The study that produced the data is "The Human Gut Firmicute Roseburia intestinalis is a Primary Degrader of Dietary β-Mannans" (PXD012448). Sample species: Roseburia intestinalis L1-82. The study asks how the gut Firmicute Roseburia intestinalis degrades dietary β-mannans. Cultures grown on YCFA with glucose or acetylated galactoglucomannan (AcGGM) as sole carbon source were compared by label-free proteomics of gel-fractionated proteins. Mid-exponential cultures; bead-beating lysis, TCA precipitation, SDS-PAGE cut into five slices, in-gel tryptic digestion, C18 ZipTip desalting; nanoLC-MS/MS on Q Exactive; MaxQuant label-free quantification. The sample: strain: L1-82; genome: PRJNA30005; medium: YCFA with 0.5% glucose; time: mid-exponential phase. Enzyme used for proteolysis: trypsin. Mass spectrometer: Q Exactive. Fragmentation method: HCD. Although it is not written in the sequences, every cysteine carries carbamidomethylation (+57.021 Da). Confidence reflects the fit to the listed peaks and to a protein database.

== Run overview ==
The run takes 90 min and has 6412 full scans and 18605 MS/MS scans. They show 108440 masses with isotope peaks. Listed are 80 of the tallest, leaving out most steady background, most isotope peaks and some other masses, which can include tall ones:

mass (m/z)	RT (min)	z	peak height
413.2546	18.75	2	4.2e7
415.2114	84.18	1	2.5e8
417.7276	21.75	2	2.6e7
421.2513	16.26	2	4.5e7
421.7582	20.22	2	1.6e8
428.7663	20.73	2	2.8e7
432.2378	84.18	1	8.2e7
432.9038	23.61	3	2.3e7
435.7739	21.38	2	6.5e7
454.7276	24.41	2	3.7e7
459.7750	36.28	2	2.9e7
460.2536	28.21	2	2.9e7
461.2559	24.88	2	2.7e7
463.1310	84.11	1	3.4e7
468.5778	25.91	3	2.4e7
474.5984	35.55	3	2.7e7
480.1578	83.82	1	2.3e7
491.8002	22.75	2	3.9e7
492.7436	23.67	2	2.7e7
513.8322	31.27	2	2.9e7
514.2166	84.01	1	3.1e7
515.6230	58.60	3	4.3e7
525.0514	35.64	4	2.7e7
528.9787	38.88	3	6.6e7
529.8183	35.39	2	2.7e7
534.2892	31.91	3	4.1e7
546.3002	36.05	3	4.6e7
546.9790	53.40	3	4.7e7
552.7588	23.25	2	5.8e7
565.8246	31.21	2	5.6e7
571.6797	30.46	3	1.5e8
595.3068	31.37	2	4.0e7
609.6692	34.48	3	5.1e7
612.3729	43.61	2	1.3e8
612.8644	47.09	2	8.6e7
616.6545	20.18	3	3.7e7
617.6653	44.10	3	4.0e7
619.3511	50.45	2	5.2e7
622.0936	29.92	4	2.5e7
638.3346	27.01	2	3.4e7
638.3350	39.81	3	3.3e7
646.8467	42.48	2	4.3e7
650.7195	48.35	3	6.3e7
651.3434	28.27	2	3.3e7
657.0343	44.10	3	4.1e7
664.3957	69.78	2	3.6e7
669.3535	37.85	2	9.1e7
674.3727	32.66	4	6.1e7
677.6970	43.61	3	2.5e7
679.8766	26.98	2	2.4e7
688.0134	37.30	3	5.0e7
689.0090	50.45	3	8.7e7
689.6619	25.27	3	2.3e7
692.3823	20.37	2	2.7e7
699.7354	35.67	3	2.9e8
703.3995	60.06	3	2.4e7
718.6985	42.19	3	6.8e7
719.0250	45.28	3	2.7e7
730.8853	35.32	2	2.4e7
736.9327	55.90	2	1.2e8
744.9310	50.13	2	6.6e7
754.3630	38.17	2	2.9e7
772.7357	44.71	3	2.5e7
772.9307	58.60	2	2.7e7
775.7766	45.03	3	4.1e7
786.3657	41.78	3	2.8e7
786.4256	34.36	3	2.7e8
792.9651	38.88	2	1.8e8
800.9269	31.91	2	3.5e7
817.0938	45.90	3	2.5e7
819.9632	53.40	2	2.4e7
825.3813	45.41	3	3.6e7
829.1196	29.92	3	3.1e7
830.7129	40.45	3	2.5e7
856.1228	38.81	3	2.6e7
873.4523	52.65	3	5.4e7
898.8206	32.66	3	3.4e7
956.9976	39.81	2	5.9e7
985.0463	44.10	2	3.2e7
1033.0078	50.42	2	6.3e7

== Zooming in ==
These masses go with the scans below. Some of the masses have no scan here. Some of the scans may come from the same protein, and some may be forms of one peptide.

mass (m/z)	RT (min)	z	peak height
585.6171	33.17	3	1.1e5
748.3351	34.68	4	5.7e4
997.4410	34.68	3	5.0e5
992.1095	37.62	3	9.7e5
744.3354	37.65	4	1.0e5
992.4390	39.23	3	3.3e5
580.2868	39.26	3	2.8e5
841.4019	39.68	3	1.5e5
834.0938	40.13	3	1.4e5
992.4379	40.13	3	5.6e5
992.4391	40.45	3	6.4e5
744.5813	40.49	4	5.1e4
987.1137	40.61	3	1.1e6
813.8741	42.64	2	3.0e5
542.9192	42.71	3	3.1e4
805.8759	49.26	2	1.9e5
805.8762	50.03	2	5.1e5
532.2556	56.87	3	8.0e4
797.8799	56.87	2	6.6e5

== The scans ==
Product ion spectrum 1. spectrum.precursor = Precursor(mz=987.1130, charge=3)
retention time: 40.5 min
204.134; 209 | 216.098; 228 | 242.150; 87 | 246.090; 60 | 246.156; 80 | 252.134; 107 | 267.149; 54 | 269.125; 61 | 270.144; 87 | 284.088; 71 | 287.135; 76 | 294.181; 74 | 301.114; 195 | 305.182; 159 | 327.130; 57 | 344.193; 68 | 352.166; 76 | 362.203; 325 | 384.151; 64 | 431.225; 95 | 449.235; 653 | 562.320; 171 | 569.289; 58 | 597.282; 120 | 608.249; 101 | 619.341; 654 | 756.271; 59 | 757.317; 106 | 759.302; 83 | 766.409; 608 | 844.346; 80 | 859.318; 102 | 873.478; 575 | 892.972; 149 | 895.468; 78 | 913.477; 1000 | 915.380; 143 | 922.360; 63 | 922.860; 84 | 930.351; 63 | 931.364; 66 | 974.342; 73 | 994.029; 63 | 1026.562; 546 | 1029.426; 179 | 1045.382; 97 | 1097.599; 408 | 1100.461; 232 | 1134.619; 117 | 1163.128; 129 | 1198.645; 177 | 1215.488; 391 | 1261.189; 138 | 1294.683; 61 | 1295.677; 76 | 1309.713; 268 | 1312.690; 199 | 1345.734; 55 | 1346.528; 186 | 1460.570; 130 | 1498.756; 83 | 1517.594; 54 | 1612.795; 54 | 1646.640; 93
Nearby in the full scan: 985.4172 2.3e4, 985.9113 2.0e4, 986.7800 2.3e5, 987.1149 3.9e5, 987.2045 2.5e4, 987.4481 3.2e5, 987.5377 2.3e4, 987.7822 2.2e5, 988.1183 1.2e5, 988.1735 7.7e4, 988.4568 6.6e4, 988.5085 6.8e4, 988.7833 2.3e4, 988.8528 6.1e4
Peaks accounted for: y9 913.477, y7 619.341, y5 449.235, y8 766.409, y10 1026.562, y11 1097.599, b12 1215.488, y4 362.203, b11 1100.461, int NT 216.098, y2 204.134, y13 1312.690, int NAD 301.114, b13 1346.528, b10 1029.426, y12 1198.645, y6 562.320, y3 305.182, b9 915.380, b14 1460.570, b6 597.282, b7 757.317, b12++ 608.249, y5-H2O 431.225, b16 1646.640, b3 242.150, b18-NH3++ 922.860, b15++ 759.302, y15 1498.756, b8 844.346, y9-H2O 895.468, y13-H2O M+1 1295.677, int FFG 352.166, int NTA 287.135, y4-H2O 344.193, b18++ 931.364, b18-H2O++ 922.360, int NTA-H2O 269.125, y13-H2O 1294.683, int MN 246.090, a6 569.289, b15 1517.594, y16 1612.795
Putative peptide: GIASMHCSANADMNGENTAIFFGLSGTGK as its M+1 isotope
Match probability: 0.99
From: Phosphoenolpyruvate carboxykinase (ATP) (pckA, C7GDF5)

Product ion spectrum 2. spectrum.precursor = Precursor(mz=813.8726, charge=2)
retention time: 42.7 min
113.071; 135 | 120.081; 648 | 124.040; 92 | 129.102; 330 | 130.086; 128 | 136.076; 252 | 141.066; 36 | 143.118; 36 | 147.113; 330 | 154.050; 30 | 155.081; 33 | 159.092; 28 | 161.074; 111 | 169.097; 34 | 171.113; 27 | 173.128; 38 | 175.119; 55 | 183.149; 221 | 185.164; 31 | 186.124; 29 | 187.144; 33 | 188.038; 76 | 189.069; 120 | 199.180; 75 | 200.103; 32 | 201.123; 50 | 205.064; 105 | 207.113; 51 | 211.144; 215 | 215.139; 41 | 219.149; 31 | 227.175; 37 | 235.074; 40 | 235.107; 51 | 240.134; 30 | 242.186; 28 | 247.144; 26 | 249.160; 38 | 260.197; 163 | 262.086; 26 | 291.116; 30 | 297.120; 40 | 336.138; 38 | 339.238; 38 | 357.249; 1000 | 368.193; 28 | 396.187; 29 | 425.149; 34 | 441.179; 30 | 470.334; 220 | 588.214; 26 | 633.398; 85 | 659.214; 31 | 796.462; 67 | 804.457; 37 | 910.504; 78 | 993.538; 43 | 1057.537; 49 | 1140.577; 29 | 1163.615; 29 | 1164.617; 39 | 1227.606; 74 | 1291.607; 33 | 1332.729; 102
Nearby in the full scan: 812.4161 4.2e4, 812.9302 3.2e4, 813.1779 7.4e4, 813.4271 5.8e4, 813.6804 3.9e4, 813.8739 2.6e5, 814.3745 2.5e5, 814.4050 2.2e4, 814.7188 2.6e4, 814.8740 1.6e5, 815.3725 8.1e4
Peaks accounted for: y3 357.249, immonium F 120.081, y1 147.113, y1-H2O 129.102, immonium Y 136.076, int LP-CO 183.149, y4 470.334, int LP 211.144, y2 260.197, y1-NH3 130.086, b2 189.069, a2 161.074, y5 633.398, y7 910.504, y10-CH4SO 1227.606, y6 796.462, int FS-CO 207.113, int FS 235.107, y8 1057.537, y8-CH4SO 993.538, int SM(ox) 235.074, b3 336.138, y3-H2O 339.238, int M(ox)NY 425.149, y10 1291.607, int NYY 441.179, y9-CH4SO 1140.577, y2-H2O 242.186, int M(ox)N 262.086, int M(ox)NYY 588.214
Putative peptide: GMFSM(ox)M(ox)NYYLPLK
Match probability: 0.99
From: Phosphoenolpyruvate carboxykinase (ATP) (pckA, C7GDF5)

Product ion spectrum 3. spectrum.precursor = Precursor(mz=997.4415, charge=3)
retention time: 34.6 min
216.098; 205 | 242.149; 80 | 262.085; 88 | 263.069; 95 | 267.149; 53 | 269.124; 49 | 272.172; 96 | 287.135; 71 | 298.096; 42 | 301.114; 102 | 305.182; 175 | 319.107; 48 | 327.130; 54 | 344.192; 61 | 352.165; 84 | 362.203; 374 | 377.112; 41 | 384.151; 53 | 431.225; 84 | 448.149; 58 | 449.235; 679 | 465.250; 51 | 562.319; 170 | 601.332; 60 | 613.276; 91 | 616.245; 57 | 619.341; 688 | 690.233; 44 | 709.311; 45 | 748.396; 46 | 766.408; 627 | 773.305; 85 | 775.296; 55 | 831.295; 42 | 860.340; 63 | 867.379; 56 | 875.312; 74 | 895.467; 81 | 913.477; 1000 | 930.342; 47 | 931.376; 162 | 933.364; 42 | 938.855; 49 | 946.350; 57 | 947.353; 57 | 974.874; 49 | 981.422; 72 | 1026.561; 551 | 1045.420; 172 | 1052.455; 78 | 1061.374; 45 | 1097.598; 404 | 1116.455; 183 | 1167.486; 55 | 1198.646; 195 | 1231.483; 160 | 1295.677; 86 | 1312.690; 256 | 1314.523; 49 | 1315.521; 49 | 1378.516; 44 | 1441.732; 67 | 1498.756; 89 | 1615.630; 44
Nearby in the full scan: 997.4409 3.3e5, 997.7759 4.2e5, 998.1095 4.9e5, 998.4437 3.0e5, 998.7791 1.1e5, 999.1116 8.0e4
Peaks accounted for: y9 913.477, y7 619.341, y5 449.235, y8 766.408, y10 1026.561, y11 1097.598, y4 362.203, y13 1312.690, int NT 216.098, y12 1198.646, b11 1116.455, y3 305.182, b10 1045.420, y6 562.319, b9 931.376, b12 1231.483, int NAD 301.114, int DM(ox) 263.069, b6 613.276, y15 1498.756, int M(ox)N 262.085, b7 773.305, y5-H2O 431.225, int FFG 352.165, y9-H2O 895.467, b3 242.149, b11-CH4SO 1052.455, b10-CH4SO 981.422, int NTA 287.135, y14 1441.732, b8 860.340, y4-H2O 344.192, y7-H2O 601.332, int NADM(ox) 448.149, b12++ 616.245, b18++ 947.353, b9-CH4SO 867.379, b12-CH4SO 1167.486, b15++ 775.296, int IFFG 465.250, int NTA-H2O 269.124, b18-NH3++ 938.855, b13-CH4SO M+1 1315.521, b13-CH4SO 1314.523, int CSA 319.107, y8-H2O 748.396, b7-CH4SO 709.311, b13 1378.516, b16-NH3++ 831.295, int HC 298.096, int DM(ox)N 377.112
Putative peptide: GIASM(ox)HCSANADM(ox)NGENTAIFFGLSGTGK
Match probability: 0.99
From: Phosphoenolpyruvate carboxykinase (ATP) (pckA, C7GDF5)

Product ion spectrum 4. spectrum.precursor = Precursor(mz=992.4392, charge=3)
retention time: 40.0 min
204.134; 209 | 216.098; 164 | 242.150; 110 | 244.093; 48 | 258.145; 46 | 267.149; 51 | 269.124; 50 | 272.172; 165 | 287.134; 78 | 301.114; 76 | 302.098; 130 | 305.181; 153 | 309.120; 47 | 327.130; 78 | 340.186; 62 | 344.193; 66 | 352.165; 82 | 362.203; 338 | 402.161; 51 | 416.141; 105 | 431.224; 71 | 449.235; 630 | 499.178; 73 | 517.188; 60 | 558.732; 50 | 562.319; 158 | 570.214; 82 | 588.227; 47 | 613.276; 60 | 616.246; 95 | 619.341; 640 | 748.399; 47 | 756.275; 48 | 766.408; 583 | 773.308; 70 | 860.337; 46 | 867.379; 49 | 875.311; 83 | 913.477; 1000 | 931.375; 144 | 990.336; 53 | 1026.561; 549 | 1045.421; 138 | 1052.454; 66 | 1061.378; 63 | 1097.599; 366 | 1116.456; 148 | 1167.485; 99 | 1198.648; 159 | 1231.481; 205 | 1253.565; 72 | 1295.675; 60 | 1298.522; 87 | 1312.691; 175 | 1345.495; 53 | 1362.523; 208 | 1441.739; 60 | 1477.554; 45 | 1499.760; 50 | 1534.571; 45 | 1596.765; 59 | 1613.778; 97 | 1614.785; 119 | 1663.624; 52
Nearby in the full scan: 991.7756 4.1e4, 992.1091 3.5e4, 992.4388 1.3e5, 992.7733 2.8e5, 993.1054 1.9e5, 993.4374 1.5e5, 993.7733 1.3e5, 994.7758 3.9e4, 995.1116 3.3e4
Relative to scan 3, the neutral mass is about 15.01 Da lighter. Recurring here: scan 3's y7, y8, y9, y10, y11, y12, y13 and y14.
Peaks accounted for: y9 913.477, y7 619.341, y5 449.235, y8 766.408, y10 1026.561, y11 1097.599, y4 362.203, y2 204.134, b13 1362.523, b12 1231.481, y13 1312.691, int NT 216.098, y12 1198.648, y6 562.319, y3 305.181, b11 1116.456, b9 931.375, b10 1045.421, int N(deam)GE 302.098, y16 M+1 1614.785, b3 242.150, int N(deam)GEN 416.141, b12-CH4SO 1167.485, y16 1613.778, b12++ 616.246, b13-CH4SO 1298.522, int FFG 352.165, int NTA 287.134, int NAD 301.114, y5-H2O 431.224, b7 773.308, y4-H2O 344.193, b11-CH4SO 1052.454, b6 613.276, y14 1441.739, y16-NH3 1596.765, b13-NH3 1345.495, b16 1663.624, int GENT 402.161, b11++ 558.732, int NTA-H2O 269.124, b9-CH4SO 867.379, int EN 244.093, y8-H2O 748.399, b8 860.337, int GLS 258.145, b14 1477.554, b15 1534.571
Putative peptide: GIASM(ox)HCSANADMN(deam)GENTAIFFGLSGTGK
Match probability: 0.98
From: Phosphoenolpyruvate carboxykinase (ATP) (pckA, C7GDF5)

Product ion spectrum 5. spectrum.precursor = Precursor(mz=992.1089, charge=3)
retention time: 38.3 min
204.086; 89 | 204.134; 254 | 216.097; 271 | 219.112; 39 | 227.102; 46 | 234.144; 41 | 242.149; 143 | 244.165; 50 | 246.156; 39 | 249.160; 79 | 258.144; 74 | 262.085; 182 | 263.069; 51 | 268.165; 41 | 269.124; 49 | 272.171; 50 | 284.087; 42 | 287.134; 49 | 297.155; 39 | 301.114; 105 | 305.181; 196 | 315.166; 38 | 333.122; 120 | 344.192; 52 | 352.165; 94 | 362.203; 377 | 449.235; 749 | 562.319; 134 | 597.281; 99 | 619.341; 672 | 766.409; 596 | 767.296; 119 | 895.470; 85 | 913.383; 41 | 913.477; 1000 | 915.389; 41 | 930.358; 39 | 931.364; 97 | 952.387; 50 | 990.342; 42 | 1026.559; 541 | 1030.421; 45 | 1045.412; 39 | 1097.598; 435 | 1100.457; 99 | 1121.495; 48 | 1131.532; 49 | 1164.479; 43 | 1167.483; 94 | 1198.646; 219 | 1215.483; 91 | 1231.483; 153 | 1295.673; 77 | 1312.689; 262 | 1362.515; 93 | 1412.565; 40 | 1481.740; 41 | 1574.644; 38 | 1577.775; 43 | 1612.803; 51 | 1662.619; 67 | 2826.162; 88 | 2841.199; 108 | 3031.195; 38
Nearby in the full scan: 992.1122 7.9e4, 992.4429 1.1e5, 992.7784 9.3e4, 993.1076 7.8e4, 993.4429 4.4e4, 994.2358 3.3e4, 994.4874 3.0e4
Compared with scan 3, this peptide measures about 16.00 Da lighter. Recurring here: that scan's y6, y7, y8, y9, y10, y11, y12 and y13. Shifted by that mass: that scan's b6 to 597.281, b9 to 915.389, b11 to 1100.457, b12 to 1215.483, b13 to 1362.515.
Peaks accounted for: y9 913.477, y5 449.235, y7 619.341, y8 766.409, y10 1026.559, y11 1097.598, y4 362.203, int NT 216.097, y13 1312.689, y2 204.134, y12 1198.646, y3 305.181, int M(ox)N 262.085, b3 242.149, y6 562.319, b15++ 767.296, int NAD 301.114, b11 1100.457, b6 597.281, int FFG 352.165, b13 1362.515, b12 1215.483, y9-H2O 895.470, y13-NH3 1295.673, int GLS 258.144, b16 1662.619, y4-H2O 344.192, y16 1612.803, int DM(ox) 263.069, int NTA 287.134, int NTA-H2O 269.124, b9 915.389, b14-CH4SO 1412.565, b18-H2O++ 930.358, int GLSG 315.166
Putative peptide: GIASMHCSANADM(ox)NGENTAIFFGLSGTGK
Match probability: 0.95
From: Phosphoenolpyruvate carboxykinase (ATP) (pckA, C7GDF5)

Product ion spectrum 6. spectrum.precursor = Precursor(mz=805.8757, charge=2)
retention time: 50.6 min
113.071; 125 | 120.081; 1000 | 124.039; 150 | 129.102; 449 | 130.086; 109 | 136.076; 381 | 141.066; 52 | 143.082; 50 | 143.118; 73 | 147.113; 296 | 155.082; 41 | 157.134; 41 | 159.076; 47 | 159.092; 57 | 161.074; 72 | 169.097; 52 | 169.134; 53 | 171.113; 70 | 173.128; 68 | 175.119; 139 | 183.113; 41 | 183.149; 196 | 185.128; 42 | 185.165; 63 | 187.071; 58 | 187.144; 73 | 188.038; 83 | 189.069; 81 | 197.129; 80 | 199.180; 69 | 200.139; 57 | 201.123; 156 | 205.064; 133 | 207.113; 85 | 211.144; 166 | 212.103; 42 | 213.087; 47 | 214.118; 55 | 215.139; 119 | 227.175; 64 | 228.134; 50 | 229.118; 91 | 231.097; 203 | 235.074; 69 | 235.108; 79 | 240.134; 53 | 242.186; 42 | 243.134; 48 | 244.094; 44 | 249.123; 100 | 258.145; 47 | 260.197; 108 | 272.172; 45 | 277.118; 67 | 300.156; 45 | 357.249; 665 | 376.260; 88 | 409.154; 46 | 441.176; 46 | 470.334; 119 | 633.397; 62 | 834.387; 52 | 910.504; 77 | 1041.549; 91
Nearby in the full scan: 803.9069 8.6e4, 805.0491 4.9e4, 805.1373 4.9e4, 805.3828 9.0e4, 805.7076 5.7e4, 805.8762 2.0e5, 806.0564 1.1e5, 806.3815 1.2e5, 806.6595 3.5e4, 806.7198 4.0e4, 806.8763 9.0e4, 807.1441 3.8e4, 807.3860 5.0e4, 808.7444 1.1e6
Compared with scan 2, the neutral mass is about 15.99 Da lighter. The peaks in common include scan 2's y1, y2, y3, y4, y5 and y7. Shifted by that mass: that scan's y8 to 1041.549.
Peaks accounted for: immonium F 120.081, y3 357.249, y1-H2O 129.102, immonium Y 136.076, y1 147.113, int LP-CO 183.149, int LP 211.144, b2 205.064, y4 470.334, y1-NH3 130.086, y2 260.197, y8 1041.549, int FS-CO 207.113, int FS 235.108, y7 910.504, y5 633.397, b2-CH4SO 141.066, int NYY 441.176, int MNY 409.154, y2-H2O 242.186
Putative peptide: GM(ox)FSMMNYYLPLK
Match probability: 0.65
Not ruled out: GMFSM(ox)MNYYLPLK (confidence 0.30)
From: Phosphoenolpyruvate carboxykinase (ATP) (pckA, C7GDF5)

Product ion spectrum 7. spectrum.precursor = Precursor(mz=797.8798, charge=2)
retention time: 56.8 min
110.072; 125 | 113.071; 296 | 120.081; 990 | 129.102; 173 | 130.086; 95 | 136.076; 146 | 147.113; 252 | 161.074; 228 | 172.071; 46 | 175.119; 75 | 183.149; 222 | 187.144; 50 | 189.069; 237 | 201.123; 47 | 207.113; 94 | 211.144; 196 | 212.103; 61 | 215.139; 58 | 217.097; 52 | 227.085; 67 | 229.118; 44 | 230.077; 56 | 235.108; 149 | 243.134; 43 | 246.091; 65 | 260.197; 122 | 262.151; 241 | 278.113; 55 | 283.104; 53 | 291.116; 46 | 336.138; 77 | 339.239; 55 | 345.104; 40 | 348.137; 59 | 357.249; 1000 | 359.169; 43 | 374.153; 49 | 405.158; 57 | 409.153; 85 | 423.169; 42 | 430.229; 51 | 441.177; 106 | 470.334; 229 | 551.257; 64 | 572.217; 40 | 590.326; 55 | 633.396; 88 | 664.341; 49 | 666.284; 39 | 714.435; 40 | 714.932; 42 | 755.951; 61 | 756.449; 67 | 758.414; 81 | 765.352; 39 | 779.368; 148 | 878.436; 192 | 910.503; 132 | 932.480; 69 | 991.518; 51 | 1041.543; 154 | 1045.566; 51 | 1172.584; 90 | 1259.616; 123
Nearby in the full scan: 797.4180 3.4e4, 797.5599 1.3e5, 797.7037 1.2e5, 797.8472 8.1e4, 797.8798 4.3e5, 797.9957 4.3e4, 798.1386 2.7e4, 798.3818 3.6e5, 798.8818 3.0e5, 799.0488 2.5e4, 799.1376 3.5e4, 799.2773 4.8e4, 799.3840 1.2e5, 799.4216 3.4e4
Against scan 2, the neutral mass is about 31.99 Da lighter. Shared peaks include that scan's b2, b3, y1, y2, y3, y4, y5 and y7. Shifted by that mass: scan 2's y10 to 1259.616.
Peaks accounted for: y3 357.249, immonium F 120.081, y1 147.113, b2 189.069, y4 470.334, a2 161.074, int LP-CO 183.149, int LP 211.144, y1-H2O 129.102, y8 1041.543, int FS 235.108, immonium Y 136.076, y7 910.503, y10 1259.616, y2 260.197, int NYY 441.177, y1-NH3 130.086, int FS-CO 207.113, y9 1172.584, y5 633.396, int MNY 409.153, b3 336.138, int MN 246.091, b4-H2O 405.158, y3-H2O 339.239, int NY 278.113, int FS-H2O 217.097, b4 423.169, int MNYY 572.217
Putative peptide: GMFSMMNYYLPLK
Match probability: 0.99
From: Phosphoenolpyruvate carboxykinase (ATP) (pckA, C7GDF5)

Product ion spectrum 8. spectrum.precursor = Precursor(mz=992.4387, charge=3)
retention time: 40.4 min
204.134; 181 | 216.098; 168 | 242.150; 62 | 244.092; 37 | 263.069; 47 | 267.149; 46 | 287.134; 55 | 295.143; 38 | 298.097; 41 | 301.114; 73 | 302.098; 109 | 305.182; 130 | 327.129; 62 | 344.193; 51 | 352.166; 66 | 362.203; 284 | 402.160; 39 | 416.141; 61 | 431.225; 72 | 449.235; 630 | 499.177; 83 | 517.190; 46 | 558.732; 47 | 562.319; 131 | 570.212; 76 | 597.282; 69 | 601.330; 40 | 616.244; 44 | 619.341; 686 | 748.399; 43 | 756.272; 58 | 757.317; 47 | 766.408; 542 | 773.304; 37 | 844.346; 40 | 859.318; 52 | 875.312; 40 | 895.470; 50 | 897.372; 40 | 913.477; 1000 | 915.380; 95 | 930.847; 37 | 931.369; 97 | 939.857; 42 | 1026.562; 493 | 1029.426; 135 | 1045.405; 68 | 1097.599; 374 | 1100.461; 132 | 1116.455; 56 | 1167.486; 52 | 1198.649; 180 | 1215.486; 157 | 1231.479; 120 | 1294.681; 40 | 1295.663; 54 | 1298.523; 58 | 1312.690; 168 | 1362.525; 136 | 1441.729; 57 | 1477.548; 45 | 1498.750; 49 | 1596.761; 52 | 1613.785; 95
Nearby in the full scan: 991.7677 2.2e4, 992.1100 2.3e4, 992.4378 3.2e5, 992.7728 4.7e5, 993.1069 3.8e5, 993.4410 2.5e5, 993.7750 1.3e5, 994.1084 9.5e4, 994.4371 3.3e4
Same precursor as scan 4 and at about the same time. A modification may sit on another residue here, which would move the fragments between the two sites. The peaks in common include that scan's y8, y9, y10, y11, y12, y13, y14 and y16.
Peaks accounted for: y9 913.477, y7 619.341, y5 449.235, y8 766.408, y10 1026.562, y11 1097.599, y4 362.203, y2 204.134, y12 1198.649, y13 1312.690, int NT 216.098, b12 1215.486, b13 1362.525, b10 1029.426, b11 1100.461, y6 562.319, y3 305.182, int N(deam)GE 302.098, b9 915.380, y16 1613.785, int NAD 301.114, y5-H2O 431.225, b6 597.282, int FFG 352.166, b3 242.150, int N(deam)GEN 416.141, b13-CH4SO 1298.523, y14 1441.729, int NTA 287.134, y13-NH3 1295.663, y16-NH3 1596.761, y4-H2O 344.193, y9-H2O 895.470, y15 1498.750, b7 757.317, int DM(ox) 263.069, int FF-CO 267.149, b14 1477.548, y8-H2O 748.399, b18++ 939.857, int HC 298.097, y7-H2O 601.330, b8 844.346, b9-H2O 897.372, y13-H2O 1294.681, int GENT 402.160, int FF 295.143, int EN 244.092, b18-H2O++ 930.847
Putative peptide: GIASMHCSANADM(ox)N(deam)GENTAIFFGLSGTGK
Match probability: 0.99
From: Phosphoenolpyruvate carboxykinase (ATP) (pckA, C7GDF5)

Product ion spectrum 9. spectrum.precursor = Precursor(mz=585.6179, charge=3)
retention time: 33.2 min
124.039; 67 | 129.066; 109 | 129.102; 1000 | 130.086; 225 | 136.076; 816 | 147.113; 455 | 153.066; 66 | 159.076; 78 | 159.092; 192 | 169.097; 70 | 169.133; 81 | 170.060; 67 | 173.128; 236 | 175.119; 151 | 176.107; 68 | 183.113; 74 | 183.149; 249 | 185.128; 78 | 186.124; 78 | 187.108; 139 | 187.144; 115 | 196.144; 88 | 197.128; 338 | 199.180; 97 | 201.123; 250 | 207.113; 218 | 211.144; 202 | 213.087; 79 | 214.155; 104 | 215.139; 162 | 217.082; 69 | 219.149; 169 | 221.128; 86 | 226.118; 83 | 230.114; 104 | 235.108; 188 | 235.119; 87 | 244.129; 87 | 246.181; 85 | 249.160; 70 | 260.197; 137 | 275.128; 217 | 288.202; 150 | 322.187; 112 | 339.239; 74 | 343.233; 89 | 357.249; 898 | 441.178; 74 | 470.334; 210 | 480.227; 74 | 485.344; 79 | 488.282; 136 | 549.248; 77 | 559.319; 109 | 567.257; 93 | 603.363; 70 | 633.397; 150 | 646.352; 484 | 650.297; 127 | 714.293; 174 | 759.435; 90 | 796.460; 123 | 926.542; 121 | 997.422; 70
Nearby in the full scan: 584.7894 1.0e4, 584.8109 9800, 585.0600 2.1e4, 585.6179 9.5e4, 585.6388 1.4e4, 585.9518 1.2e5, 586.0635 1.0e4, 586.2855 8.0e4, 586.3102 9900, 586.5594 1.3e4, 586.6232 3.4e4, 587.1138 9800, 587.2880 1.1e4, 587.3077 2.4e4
Relative to scan 2, this peptide measures about 128.10 Da heavier. Recurring here: scan 2's y1, y2, y3, y4, y5 and y6.
Peaks accounted for: y1-H2O 129.102, y3 357.249, immonium Y 136.076, y1 147.113, y1-NH3 130.086, b5-H2O++ 275.128, y4 470.334, b6 714.293, y5 633.397, y2 260.197, b6-CH4SO 650.297, y6 796.460, b5 567.257, b2 186.124, b5-H2O 549.248, y3-H2O 339.239, int NYY 441.178, b4 480.227, b2-NH3 169.097
Putative peptide: KGM(ox)FSM(ox)MNYYLPLK
Match probability: 0.90
Not ruled out: KGM(ox)FSMM(ox)NYYLPLK (confidence 0.05)
From: Phosphoenolpyruvate carboxykinase (ATP) (pckA, C7GDF5)

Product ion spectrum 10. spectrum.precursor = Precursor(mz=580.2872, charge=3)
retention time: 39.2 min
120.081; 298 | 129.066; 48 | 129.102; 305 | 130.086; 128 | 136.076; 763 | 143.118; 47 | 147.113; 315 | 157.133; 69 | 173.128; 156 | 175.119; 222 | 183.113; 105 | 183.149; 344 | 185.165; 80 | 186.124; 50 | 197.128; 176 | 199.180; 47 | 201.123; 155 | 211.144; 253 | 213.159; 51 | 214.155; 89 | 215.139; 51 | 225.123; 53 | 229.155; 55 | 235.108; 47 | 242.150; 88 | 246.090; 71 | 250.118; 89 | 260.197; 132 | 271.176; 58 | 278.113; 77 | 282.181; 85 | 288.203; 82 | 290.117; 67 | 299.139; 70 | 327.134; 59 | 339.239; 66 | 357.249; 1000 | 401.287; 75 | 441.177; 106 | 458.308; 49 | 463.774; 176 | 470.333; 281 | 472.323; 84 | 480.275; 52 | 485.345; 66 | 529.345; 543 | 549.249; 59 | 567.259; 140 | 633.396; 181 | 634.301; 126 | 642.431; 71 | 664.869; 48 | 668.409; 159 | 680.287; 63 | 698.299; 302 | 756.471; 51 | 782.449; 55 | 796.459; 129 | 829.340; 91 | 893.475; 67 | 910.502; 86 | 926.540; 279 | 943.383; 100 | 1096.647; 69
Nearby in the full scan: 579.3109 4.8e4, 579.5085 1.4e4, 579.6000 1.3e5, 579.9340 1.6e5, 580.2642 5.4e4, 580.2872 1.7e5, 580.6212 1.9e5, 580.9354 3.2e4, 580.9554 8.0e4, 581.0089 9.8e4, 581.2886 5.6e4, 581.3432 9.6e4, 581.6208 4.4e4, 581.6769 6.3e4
Against scan 9, this peptide measures about 15.99 Da lighter. Recurring here: that scan's b2, b5, y1, y2, y3, y4, y5 and y6. Moved by the same mass: that scan's b6 to 698.299.
Peaks accounted for: y3 357.249, immonium Y 136.076, int LP-CO 183.149, y1 147.113, y1-H2O 129.102, b6 698.299, immonium F 120.081, y4 470.333, int LP 211.144, y5 633.396, b5 567.259, y2 260.197, y6 796.459, y1-NH3 130.086, b6-CH4SO 634.301, int NYY 441.177, b8 943.383, b7 829.340, int NY-CO 250.118, y7 910.502, int NY 278.113, int MN 246.090, int YY-CO 299.139, y7-NH3 893.475, y3-H2O 339.239, b6-H2O 680.287, int YY 327.134, b5-H2O 549.249, b2 186.124, int FS 235.108
Putative peptide: KGM(ox)FSMMNYYLPLK
Match probability: 0.99
From: Phosphoenolpyruvate carboxykinase (ATP) (pckA, C7GDF5)

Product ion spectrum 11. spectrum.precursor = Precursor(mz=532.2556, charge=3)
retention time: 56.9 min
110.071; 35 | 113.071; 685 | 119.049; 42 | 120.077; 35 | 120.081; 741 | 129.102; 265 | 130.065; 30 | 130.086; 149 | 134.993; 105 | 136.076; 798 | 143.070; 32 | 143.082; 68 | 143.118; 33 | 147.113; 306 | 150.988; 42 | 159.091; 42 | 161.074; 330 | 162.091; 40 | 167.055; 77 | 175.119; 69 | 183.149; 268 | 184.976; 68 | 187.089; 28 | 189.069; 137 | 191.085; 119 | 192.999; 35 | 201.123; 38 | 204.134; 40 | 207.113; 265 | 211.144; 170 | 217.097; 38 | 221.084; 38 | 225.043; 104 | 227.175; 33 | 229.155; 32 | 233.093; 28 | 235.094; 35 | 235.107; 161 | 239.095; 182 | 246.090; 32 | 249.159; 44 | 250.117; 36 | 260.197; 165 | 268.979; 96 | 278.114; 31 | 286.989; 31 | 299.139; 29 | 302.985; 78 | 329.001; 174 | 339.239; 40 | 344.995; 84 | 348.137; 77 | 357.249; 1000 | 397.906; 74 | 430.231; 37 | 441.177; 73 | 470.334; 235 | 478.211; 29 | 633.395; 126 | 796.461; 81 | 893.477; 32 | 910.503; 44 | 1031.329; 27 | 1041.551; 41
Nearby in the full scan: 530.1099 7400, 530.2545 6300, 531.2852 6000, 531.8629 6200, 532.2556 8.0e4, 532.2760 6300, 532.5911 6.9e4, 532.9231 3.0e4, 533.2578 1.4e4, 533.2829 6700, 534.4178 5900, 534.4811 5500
The same neutral mass as scan 7, at another charge and at about the same time. The peaks in common include that scan's b2, y1, y2, y3, y4, y5, y7 and y8.
Peaks accounted for: y3 357.249, immonium Y 136.076, immonium F 120.081, a2 161.074, y1 147.113, int LP-CO 183.149, y1-H2O 129.102, int FS-CO 207.113, y4 470.334, int LP 211.144, y2 260.197, int FS 235.107, y1-NH3 130.086, b2 189.069, y5 633.395, y6 796.461, int NYY 441.177, y7 910.503, y8 1041.551, y3-H2O 339.239, int FS-H2O 217.097, int NY-CO 250.117, int MN 246.090, y7-NH3 893.477, int NY 278.114
Putative peptide: GMFSMMNYYLPLK
Match probability: 0.99
From: Phosphoenolpyruvate carboxykinase (ATP) (pckA, C7GDF5)

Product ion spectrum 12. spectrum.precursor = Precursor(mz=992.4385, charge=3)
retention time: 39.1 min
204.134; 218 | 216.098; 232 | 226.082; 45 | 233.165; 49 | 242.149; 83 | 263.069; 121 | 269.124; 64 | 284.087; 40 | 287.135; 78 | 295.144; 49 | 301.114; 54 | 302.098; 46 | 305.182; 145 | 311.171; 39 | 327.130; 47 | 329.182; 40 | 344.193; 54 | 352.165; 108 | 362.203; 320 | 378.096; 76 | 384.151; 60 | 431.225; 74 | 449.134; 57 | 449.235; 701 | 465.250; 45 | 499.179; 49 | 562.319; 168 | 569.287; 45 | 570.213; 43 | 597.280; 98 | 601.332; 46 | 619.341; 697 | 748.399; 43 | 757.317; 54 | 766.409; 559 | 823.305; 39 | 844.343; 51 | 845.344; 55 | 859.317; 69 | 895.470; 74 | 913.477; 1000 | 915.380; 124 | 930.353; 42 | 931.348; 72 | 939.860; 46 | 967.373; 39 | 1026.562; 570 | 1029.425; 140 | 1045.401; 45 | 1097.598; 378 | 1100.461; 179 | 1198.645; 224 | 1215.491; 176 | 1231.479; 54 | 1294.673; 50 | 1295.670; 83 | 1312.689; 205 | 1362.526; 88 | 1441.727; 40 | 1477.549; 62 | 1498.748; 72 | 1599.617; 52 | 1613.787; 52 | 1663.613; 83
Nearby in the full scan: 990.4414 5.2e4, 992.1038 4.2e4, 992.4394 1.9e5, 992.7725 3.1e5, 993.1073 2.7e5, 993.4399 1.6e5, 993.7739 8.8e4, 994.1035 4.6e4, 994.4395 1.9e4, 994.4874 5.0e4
The same precursor as scan 8. Shared peaks include that scan's y9, y10, y11, y12, y13, y14, y15 and y16.
Peaks accounted for: y9 913.477, y5 449.235, y7 619.341, y10 1026.562, y8 766.409, y11 1097.598, y4 362.203, int NT 216.098, y12 1198.645, y2 204.134, y13 1312.689, b11 1100.461, b12 1215.491, y6 562.319, y3 305.182, b10 1029.425, b9 915.380, int DM(ox) 263.069, int FFG 352.165, b6 597.280, b13 1362.526, b16 1663.613, y13-NH3 1295.670, b3 242.149, int NTA 287.135, int DM(ox)N(deam) 378.096, y9-H2O 895.470, y5-H2O 431.225, y15 1498.748, b18-NH3++ 931.348, int NTA-H2O 269.124, b14 1477.549, int ADM(ox)N(deam) 449.134, b8 M+1 845.344, int NAD 301.114, y4-H2O 344.193, b7 757.317, b16-CH4SO 1599.617, y16 1613.787, b8 844.343, y13-H2O 1294.673, int FF 295.144, y7-H2O 601.332, b18++ 939.860, int N(deam)GE 302.098, a6 569.287, int IFFG 465.250, y8-H2O 748.399, int N(deam)GE-H2O 284.087, b4 329.182, y14 1441.727, b16-H2O++ 823.305, b4-H2O 311.171
Putative peptide: GIASMHCSANADM(ox)N(deam)GENTAIFFGLSGTGK
Match probability: 0.99
From: Phosphoenolpyruvate carboxykinase (ATP) (pckA, C7GDF5)

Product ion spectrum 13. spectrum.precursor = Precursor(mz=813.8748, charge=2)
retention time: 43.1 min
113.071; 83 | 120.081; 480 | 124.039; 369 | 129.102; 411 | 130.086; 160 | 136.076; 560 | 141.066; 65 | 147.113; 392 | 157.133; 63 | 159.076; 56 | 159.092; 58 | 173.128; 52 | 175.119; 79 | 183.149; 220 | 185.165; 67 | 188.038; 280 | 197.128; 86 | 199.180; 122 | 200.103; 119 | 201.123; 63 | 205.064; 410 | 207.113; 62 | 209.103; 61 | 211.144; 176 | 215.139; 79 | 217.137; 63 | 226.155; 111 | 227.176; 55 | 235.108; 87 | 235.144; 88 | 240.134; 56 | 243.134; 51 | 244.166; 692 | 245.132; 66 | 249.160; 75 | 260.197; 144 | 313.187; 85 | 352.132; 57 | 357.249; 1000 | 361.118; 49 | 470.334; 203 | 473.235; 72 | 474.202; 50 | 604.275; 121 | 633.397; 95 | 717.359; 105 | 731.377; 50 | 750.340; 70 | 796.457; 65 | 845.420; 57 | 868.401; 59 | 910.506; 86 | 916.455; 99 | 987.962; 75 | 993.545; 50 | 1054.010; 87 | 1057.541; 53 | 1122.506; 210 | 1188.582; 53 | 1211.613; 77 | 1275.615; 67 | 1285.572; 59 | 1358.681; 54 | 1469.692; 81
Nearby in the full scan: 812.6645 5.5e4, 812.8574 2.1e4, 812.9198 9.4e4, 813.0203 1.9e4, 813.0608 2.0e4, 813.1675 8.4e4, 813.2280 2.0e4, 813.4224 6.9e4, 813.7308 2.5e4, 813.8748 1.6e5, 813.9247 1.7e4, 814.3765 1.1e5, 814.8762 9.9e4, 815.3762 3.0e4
Same precursor as scan 2 and at about the same time. A modification may sit on another residue here, which would move the fragments between the two sites. The peaks in common include that scan's y1, y2, y3, y4, y5, y6, y7 and y8.
Peaks accounted for: y3 357.249, immonium Y 136.076, immonium F 120.081, y1-H2O 129.102, b2 205.064, y1 147.113, int LP-CO 183.149, y4 470.334, int LP 211.144, y1-NH3 130.086, y2 260.197, y5 633.397, int FS 235.108, y7 910.506, y10-CH4SO 1211.613, y10 1275.615, y6 796.457, b2-CH4SO 141.066, int FS-CO 207.113, b3 352.132, y11-CH4SO 1358.681, y8 1057.541, y9 1188.582, y8-CH4SO 993.545
Putative peptide: GM(ox)FSMM(ox)NYYLPLK
Match probability: 0.95
From: Phosphoenolpyruvate carboxykinase (ATP) (pckA, C7GDF5)
Probably mixed in: YVSRDEVSADYIAHEKEILLAQIMNDPK/4 at m/z 812.67, with y2 244.166, y4 473.235, y5 604.275, y6 717.359, b6 750.340, y7 845.420, y8 916.455, b10 1122.506, b11 1285.572, b13 1469.692

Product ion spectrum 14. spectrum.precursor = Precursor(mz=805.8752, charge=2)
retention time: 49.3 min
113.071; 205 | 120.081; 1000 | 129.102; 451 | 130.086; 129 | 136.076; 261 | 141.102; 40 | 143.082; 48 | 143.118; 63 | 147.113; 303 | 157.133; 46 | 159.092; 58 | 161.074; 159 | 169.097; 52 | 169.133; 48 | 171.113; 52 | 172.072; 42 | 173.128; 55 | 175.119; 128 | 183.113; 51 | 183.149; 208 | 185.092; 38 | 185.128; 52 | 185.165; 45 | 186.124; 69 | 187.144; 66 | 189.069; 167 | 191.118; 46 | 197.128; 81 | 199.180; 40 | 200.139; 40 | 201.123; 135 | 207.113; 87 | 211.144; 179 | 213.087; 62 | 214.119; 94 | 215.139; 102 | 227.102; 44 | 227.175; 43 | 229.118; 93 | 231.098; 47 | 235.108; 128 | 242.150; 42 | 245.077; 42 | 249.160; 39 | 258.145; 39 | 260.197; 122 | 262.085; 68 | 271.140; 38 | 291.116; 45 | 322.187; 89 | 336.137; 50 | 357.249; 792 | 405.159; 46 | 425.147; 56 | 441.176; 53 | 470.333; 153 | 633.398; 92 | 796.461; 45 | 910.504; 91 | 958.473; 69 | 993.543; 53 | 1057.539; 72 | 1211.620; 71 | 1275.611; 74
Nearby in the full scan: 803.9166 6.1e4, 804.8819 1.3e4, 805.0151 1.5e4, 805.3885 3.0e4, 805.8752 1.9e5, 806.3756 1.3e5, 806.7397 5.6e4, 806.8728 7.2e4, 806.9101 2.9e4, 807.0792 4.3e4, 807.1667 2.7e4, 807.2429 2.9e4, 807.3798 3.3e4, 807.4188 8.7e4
Relative to scan 2, the neutral mass is about 15.99 Da lighter. Shared peaks include scan 2's y1, y2, y3, y4, y5, y6, y7 and y8. Moved by the same mass: scan 2's y10 to 1275.611.
Peaks accounted for: immonium F 120.081, y3 357.249, y1-H2O 129.102, y1 147.113, immonium Y 136.076, int LP-CO 183.149, int LP 211.144, b2 189.069, a2 161.074, y4 470.333, y1-NH3 130.086, int FS 235.108, y2 260.197, y5 633.398, y7 910.504, int FS-CO 207.113, y10 1275.611, y8 1057.539, y10-CH4SO 1211.620, int M(ox)N 262.085, int M(ox)NY 425.147, y8-CH4SO 993.543, int NYY 441.176, b3 336.137, b4-H2O 405.159, y6 796.461
Putative peptide: GMFSMM(ox)NYYLPLK
Match probability: 0.98
From: Phosphoenolpyruvate carboxykinase (ATP) (pckA, C7GDF5)

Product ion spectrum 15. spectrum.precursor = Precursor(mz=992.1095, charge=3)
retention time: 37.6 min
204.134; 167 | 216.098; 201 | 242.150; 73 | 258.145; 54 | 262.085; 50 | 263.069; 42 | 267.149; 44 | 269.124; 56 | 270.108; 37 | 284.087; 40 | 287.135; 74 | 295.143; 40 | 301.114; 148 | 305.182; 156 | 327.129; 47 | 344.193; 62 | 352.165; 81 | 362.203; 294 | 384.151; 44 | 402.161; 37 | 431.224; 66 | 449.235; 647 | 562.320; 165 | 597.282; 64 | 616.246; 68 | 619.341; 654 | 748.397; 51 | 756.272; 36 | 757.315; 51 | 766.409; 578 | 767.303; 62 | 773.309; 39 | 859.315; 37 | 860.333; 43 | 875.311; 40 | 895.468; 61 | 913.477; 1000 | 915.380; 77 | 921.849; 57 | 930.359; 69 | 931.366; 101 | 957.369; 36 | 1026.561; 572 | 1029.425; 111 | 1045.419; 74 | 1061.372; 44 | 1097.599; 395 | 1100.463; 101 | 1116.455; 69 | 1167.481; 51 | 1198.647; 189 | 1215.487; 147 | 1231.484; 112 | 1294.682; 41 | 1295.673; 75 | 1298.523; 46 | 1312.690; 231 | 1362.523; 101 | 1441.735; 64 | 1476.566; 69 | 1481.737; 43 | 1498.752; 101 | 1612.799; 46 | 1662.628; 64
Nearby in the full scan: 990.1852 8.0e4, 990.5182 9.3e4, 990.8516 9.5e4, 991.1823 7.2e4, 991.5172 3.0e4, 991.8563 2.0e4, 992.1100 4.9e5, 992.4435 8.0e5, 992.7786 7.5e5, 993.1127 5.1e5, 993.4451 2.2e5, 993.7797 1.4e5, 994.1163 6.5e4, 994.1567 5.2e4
Same precursor as scan 5. A modification may sit on another residue here, which would move the fragments between the two sites. Recurring here: that scan's y7, y8, y9, y10, y11, y12, y13 and y16.
Peaks accounted for: y9 913.477, y7 619.341, y5 449.235, y8 766.409, y10 1026.561, y11 1097.599, y4 362.203, y13 1312.690, int NT 216.098, y12 1198.647, y2 204.134, y6 562.320, y3 305.182, int NAD 301.114, b12 1231.484, b13 1362.523, y15 1498.752, int FFG 352.165, y13-NH3 1295.673, int NTA 287.135, b10 1045.419, b3 242.150, b11 1116.455, b18-H2O++ 930.359, b14 1476.566, b12++ 616.246, y5-H2O 431.224, b16 1662.628, y14 1441.735, y4-H2O 344.193, b15++ 767.303, y9-H2O 895.468, int NTA-H2O 269.124, int GLS 258.145, y8-H2O 748.397, b12-CH4SO 1167.481, b13-CH4SO 1298.523, y16 1612.799, int FF-CO 267.149, y15-NH3 1481.737, b8 860.333, y13-H2O 1294.682, int FF 295.143, b7 773.309, int GENT 402.161
Putative peptide: GIASM(ox)HCSANADMNGENTAIFFGLSGTGK
Match probability: 0.50
Not ruled out: GIASMHCSANADM(ox)NGENTAIFFGLSGTGK (confidence 0.50)
From: Phosphoenolpyruvate carboxykinase (ATP) (pckA, C7GDF5)

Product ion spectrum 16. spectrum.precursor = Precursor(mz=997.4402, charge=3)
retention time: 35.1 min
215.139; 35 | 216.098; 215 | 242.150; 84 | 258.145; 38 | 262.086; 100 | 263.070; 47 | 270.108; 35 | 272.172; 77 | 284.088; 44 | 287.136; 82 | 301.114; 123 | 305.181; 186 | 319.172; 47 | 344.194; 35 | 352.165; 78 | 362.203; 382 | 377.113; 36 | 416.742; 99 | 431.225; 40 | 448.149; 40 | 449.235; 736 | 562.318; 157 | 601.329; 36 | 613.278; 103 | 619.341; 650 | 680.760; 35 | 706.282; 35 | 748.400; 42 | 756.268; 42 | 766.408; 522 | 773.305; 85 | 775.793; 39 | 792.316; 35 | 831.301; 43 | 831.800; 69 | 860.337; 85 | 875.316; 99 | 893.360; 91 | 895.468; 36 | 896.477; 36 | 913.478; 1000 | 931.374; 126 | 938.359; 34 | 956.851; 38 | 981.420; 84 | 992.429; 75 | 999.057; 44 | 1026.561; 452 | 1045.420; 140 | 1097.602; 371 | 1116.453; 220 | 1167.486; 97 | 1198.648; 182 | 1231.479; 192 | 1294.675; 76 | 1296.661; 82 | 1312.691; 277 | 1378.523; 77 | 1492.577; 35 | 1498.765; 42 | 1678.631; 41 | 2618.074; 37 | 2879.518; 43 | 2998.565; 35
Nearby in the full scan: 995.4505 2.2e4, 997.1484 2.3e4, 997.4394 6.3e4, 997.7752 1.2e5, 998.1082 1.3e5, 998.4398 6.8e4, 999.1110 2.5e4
Same precursor as scan 3 and at about the same time. Shared peaks include that scan's y7, y8, y9, y10, y11, y12, y13 and y15.
Peaks accounted for: y9 913.478, y5 449.235, y7 619.341, y8 766.408, y10 1026.561, y4 362.203, y11 1097.602, y13 1312.691, b11 1116.453, int NT 216.098, b12 1231.479, y3 305.181, y12 1198.648, y6 562.318, b10 1045.420, b9 931.374, int NAD 301.114, b6 613.278, int M(ox)N 262.086, b12-CH4SO 1167.486, b8 860.337, b7 773.305, b3 242.150, b10-CH4SO 981.420, int NTA 287.136, int FFG 352.165, b13 1378.523, y13-H2O 1294.675, b16-NH3++ M+1 831.800, int DM(ox) 263.070, b16-NH3++ 831.301, y8-H2O 748.400, y15 1498.765, b16 1678.631, y5-H2O 431.225, int NADM(ox) 448.149, int GLS 258.145, y9-H2O M+1 896.477, int DM(ox)N 377.113, y7-H2O 601.329, y9-H2O 895.468, b14 1492.577, y4-H2O 344.194, b13-H2O++ 680.760, b18-H2O++ 938.359
Putative peptide: GIASM(ox)HCSANADM(ox)NGENTAIFFGLSGTGK
Match probability: 0.99
From: Phosphoenolpyruvate carboxykinase (ATP) (pckA, C7GDF5)

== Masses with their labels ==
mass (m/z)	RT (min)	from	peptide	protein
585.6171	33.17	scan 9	KGM(ox)FSM(ox)MNYYLPLK (site uncertain)	pckA
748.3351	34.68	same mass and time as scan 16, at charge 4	GIASM(ox)HCSANADM(ox)NGENTAIFFGLSGTGK	pckA
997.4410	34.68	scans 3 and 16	GIASM(ox)HCSANADM(ox)NGENTAIFFGLSGTGK	pckA
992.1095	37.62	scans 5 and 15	GIASMHCSANADM(ox)NGENTAIFFGLSGTGK	pckA
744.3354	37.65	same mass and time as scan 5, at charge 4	GIASMHCSANADM(ox)NGENTAIFFGLSGTGK	pckA
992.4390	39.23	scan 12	GIASMHCSANADM(ox)N(deam)GENTAIFFGLSGTGK	pckA
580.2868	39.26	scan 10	KGM(ox)FSMMNYYLPLK	pckA
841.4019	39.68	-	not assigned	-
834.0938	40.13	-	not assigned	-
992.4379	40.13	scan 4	GIASM(ox)HCSANADMN(deam)GENTAIFFGLSGTGK	pckA
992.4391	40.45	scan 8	GIASMHCSANADM(ox)N(deam)GENTAIFFGLSGTGK	pckA
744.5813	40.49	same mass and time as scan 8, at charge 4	GIASMHCSANADM(ox)N(deam)GENTAIFFGLSGTGK	pckA
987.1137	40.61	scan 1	GIASMHCSANADMNGENTAIFFGLSGTGK as its M+1 isotope	pckA
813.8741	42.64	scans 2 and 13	GMFSM(ox)M(ox)NYYLPLK	pckA
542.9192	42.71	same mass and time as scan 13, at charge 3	GM(ox)FSMM(ox)NYYLPLK	pckA
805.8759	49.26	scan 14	GMFSMM(ox)NYYLPLK	pckA
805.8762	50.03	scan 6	GM(ox)FSMMNYYLPLK (site uncertain)	pckA
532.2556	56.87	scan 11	GMFSMMNYYLPLK	pckA
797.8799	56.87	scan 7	GMFSMMNYYLPLK	pckA

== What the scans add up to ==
- Scans 1, 2, 3, 4, 5, 6, 7, 8, 9, 10, 11, 12, 13, 14, 15 and 16: 3 peptides of Phosphoenolpyruvate carboxykinase (ATP) (pckA, C7GDF5). These scans cover residues 206-248 of its 534 residues.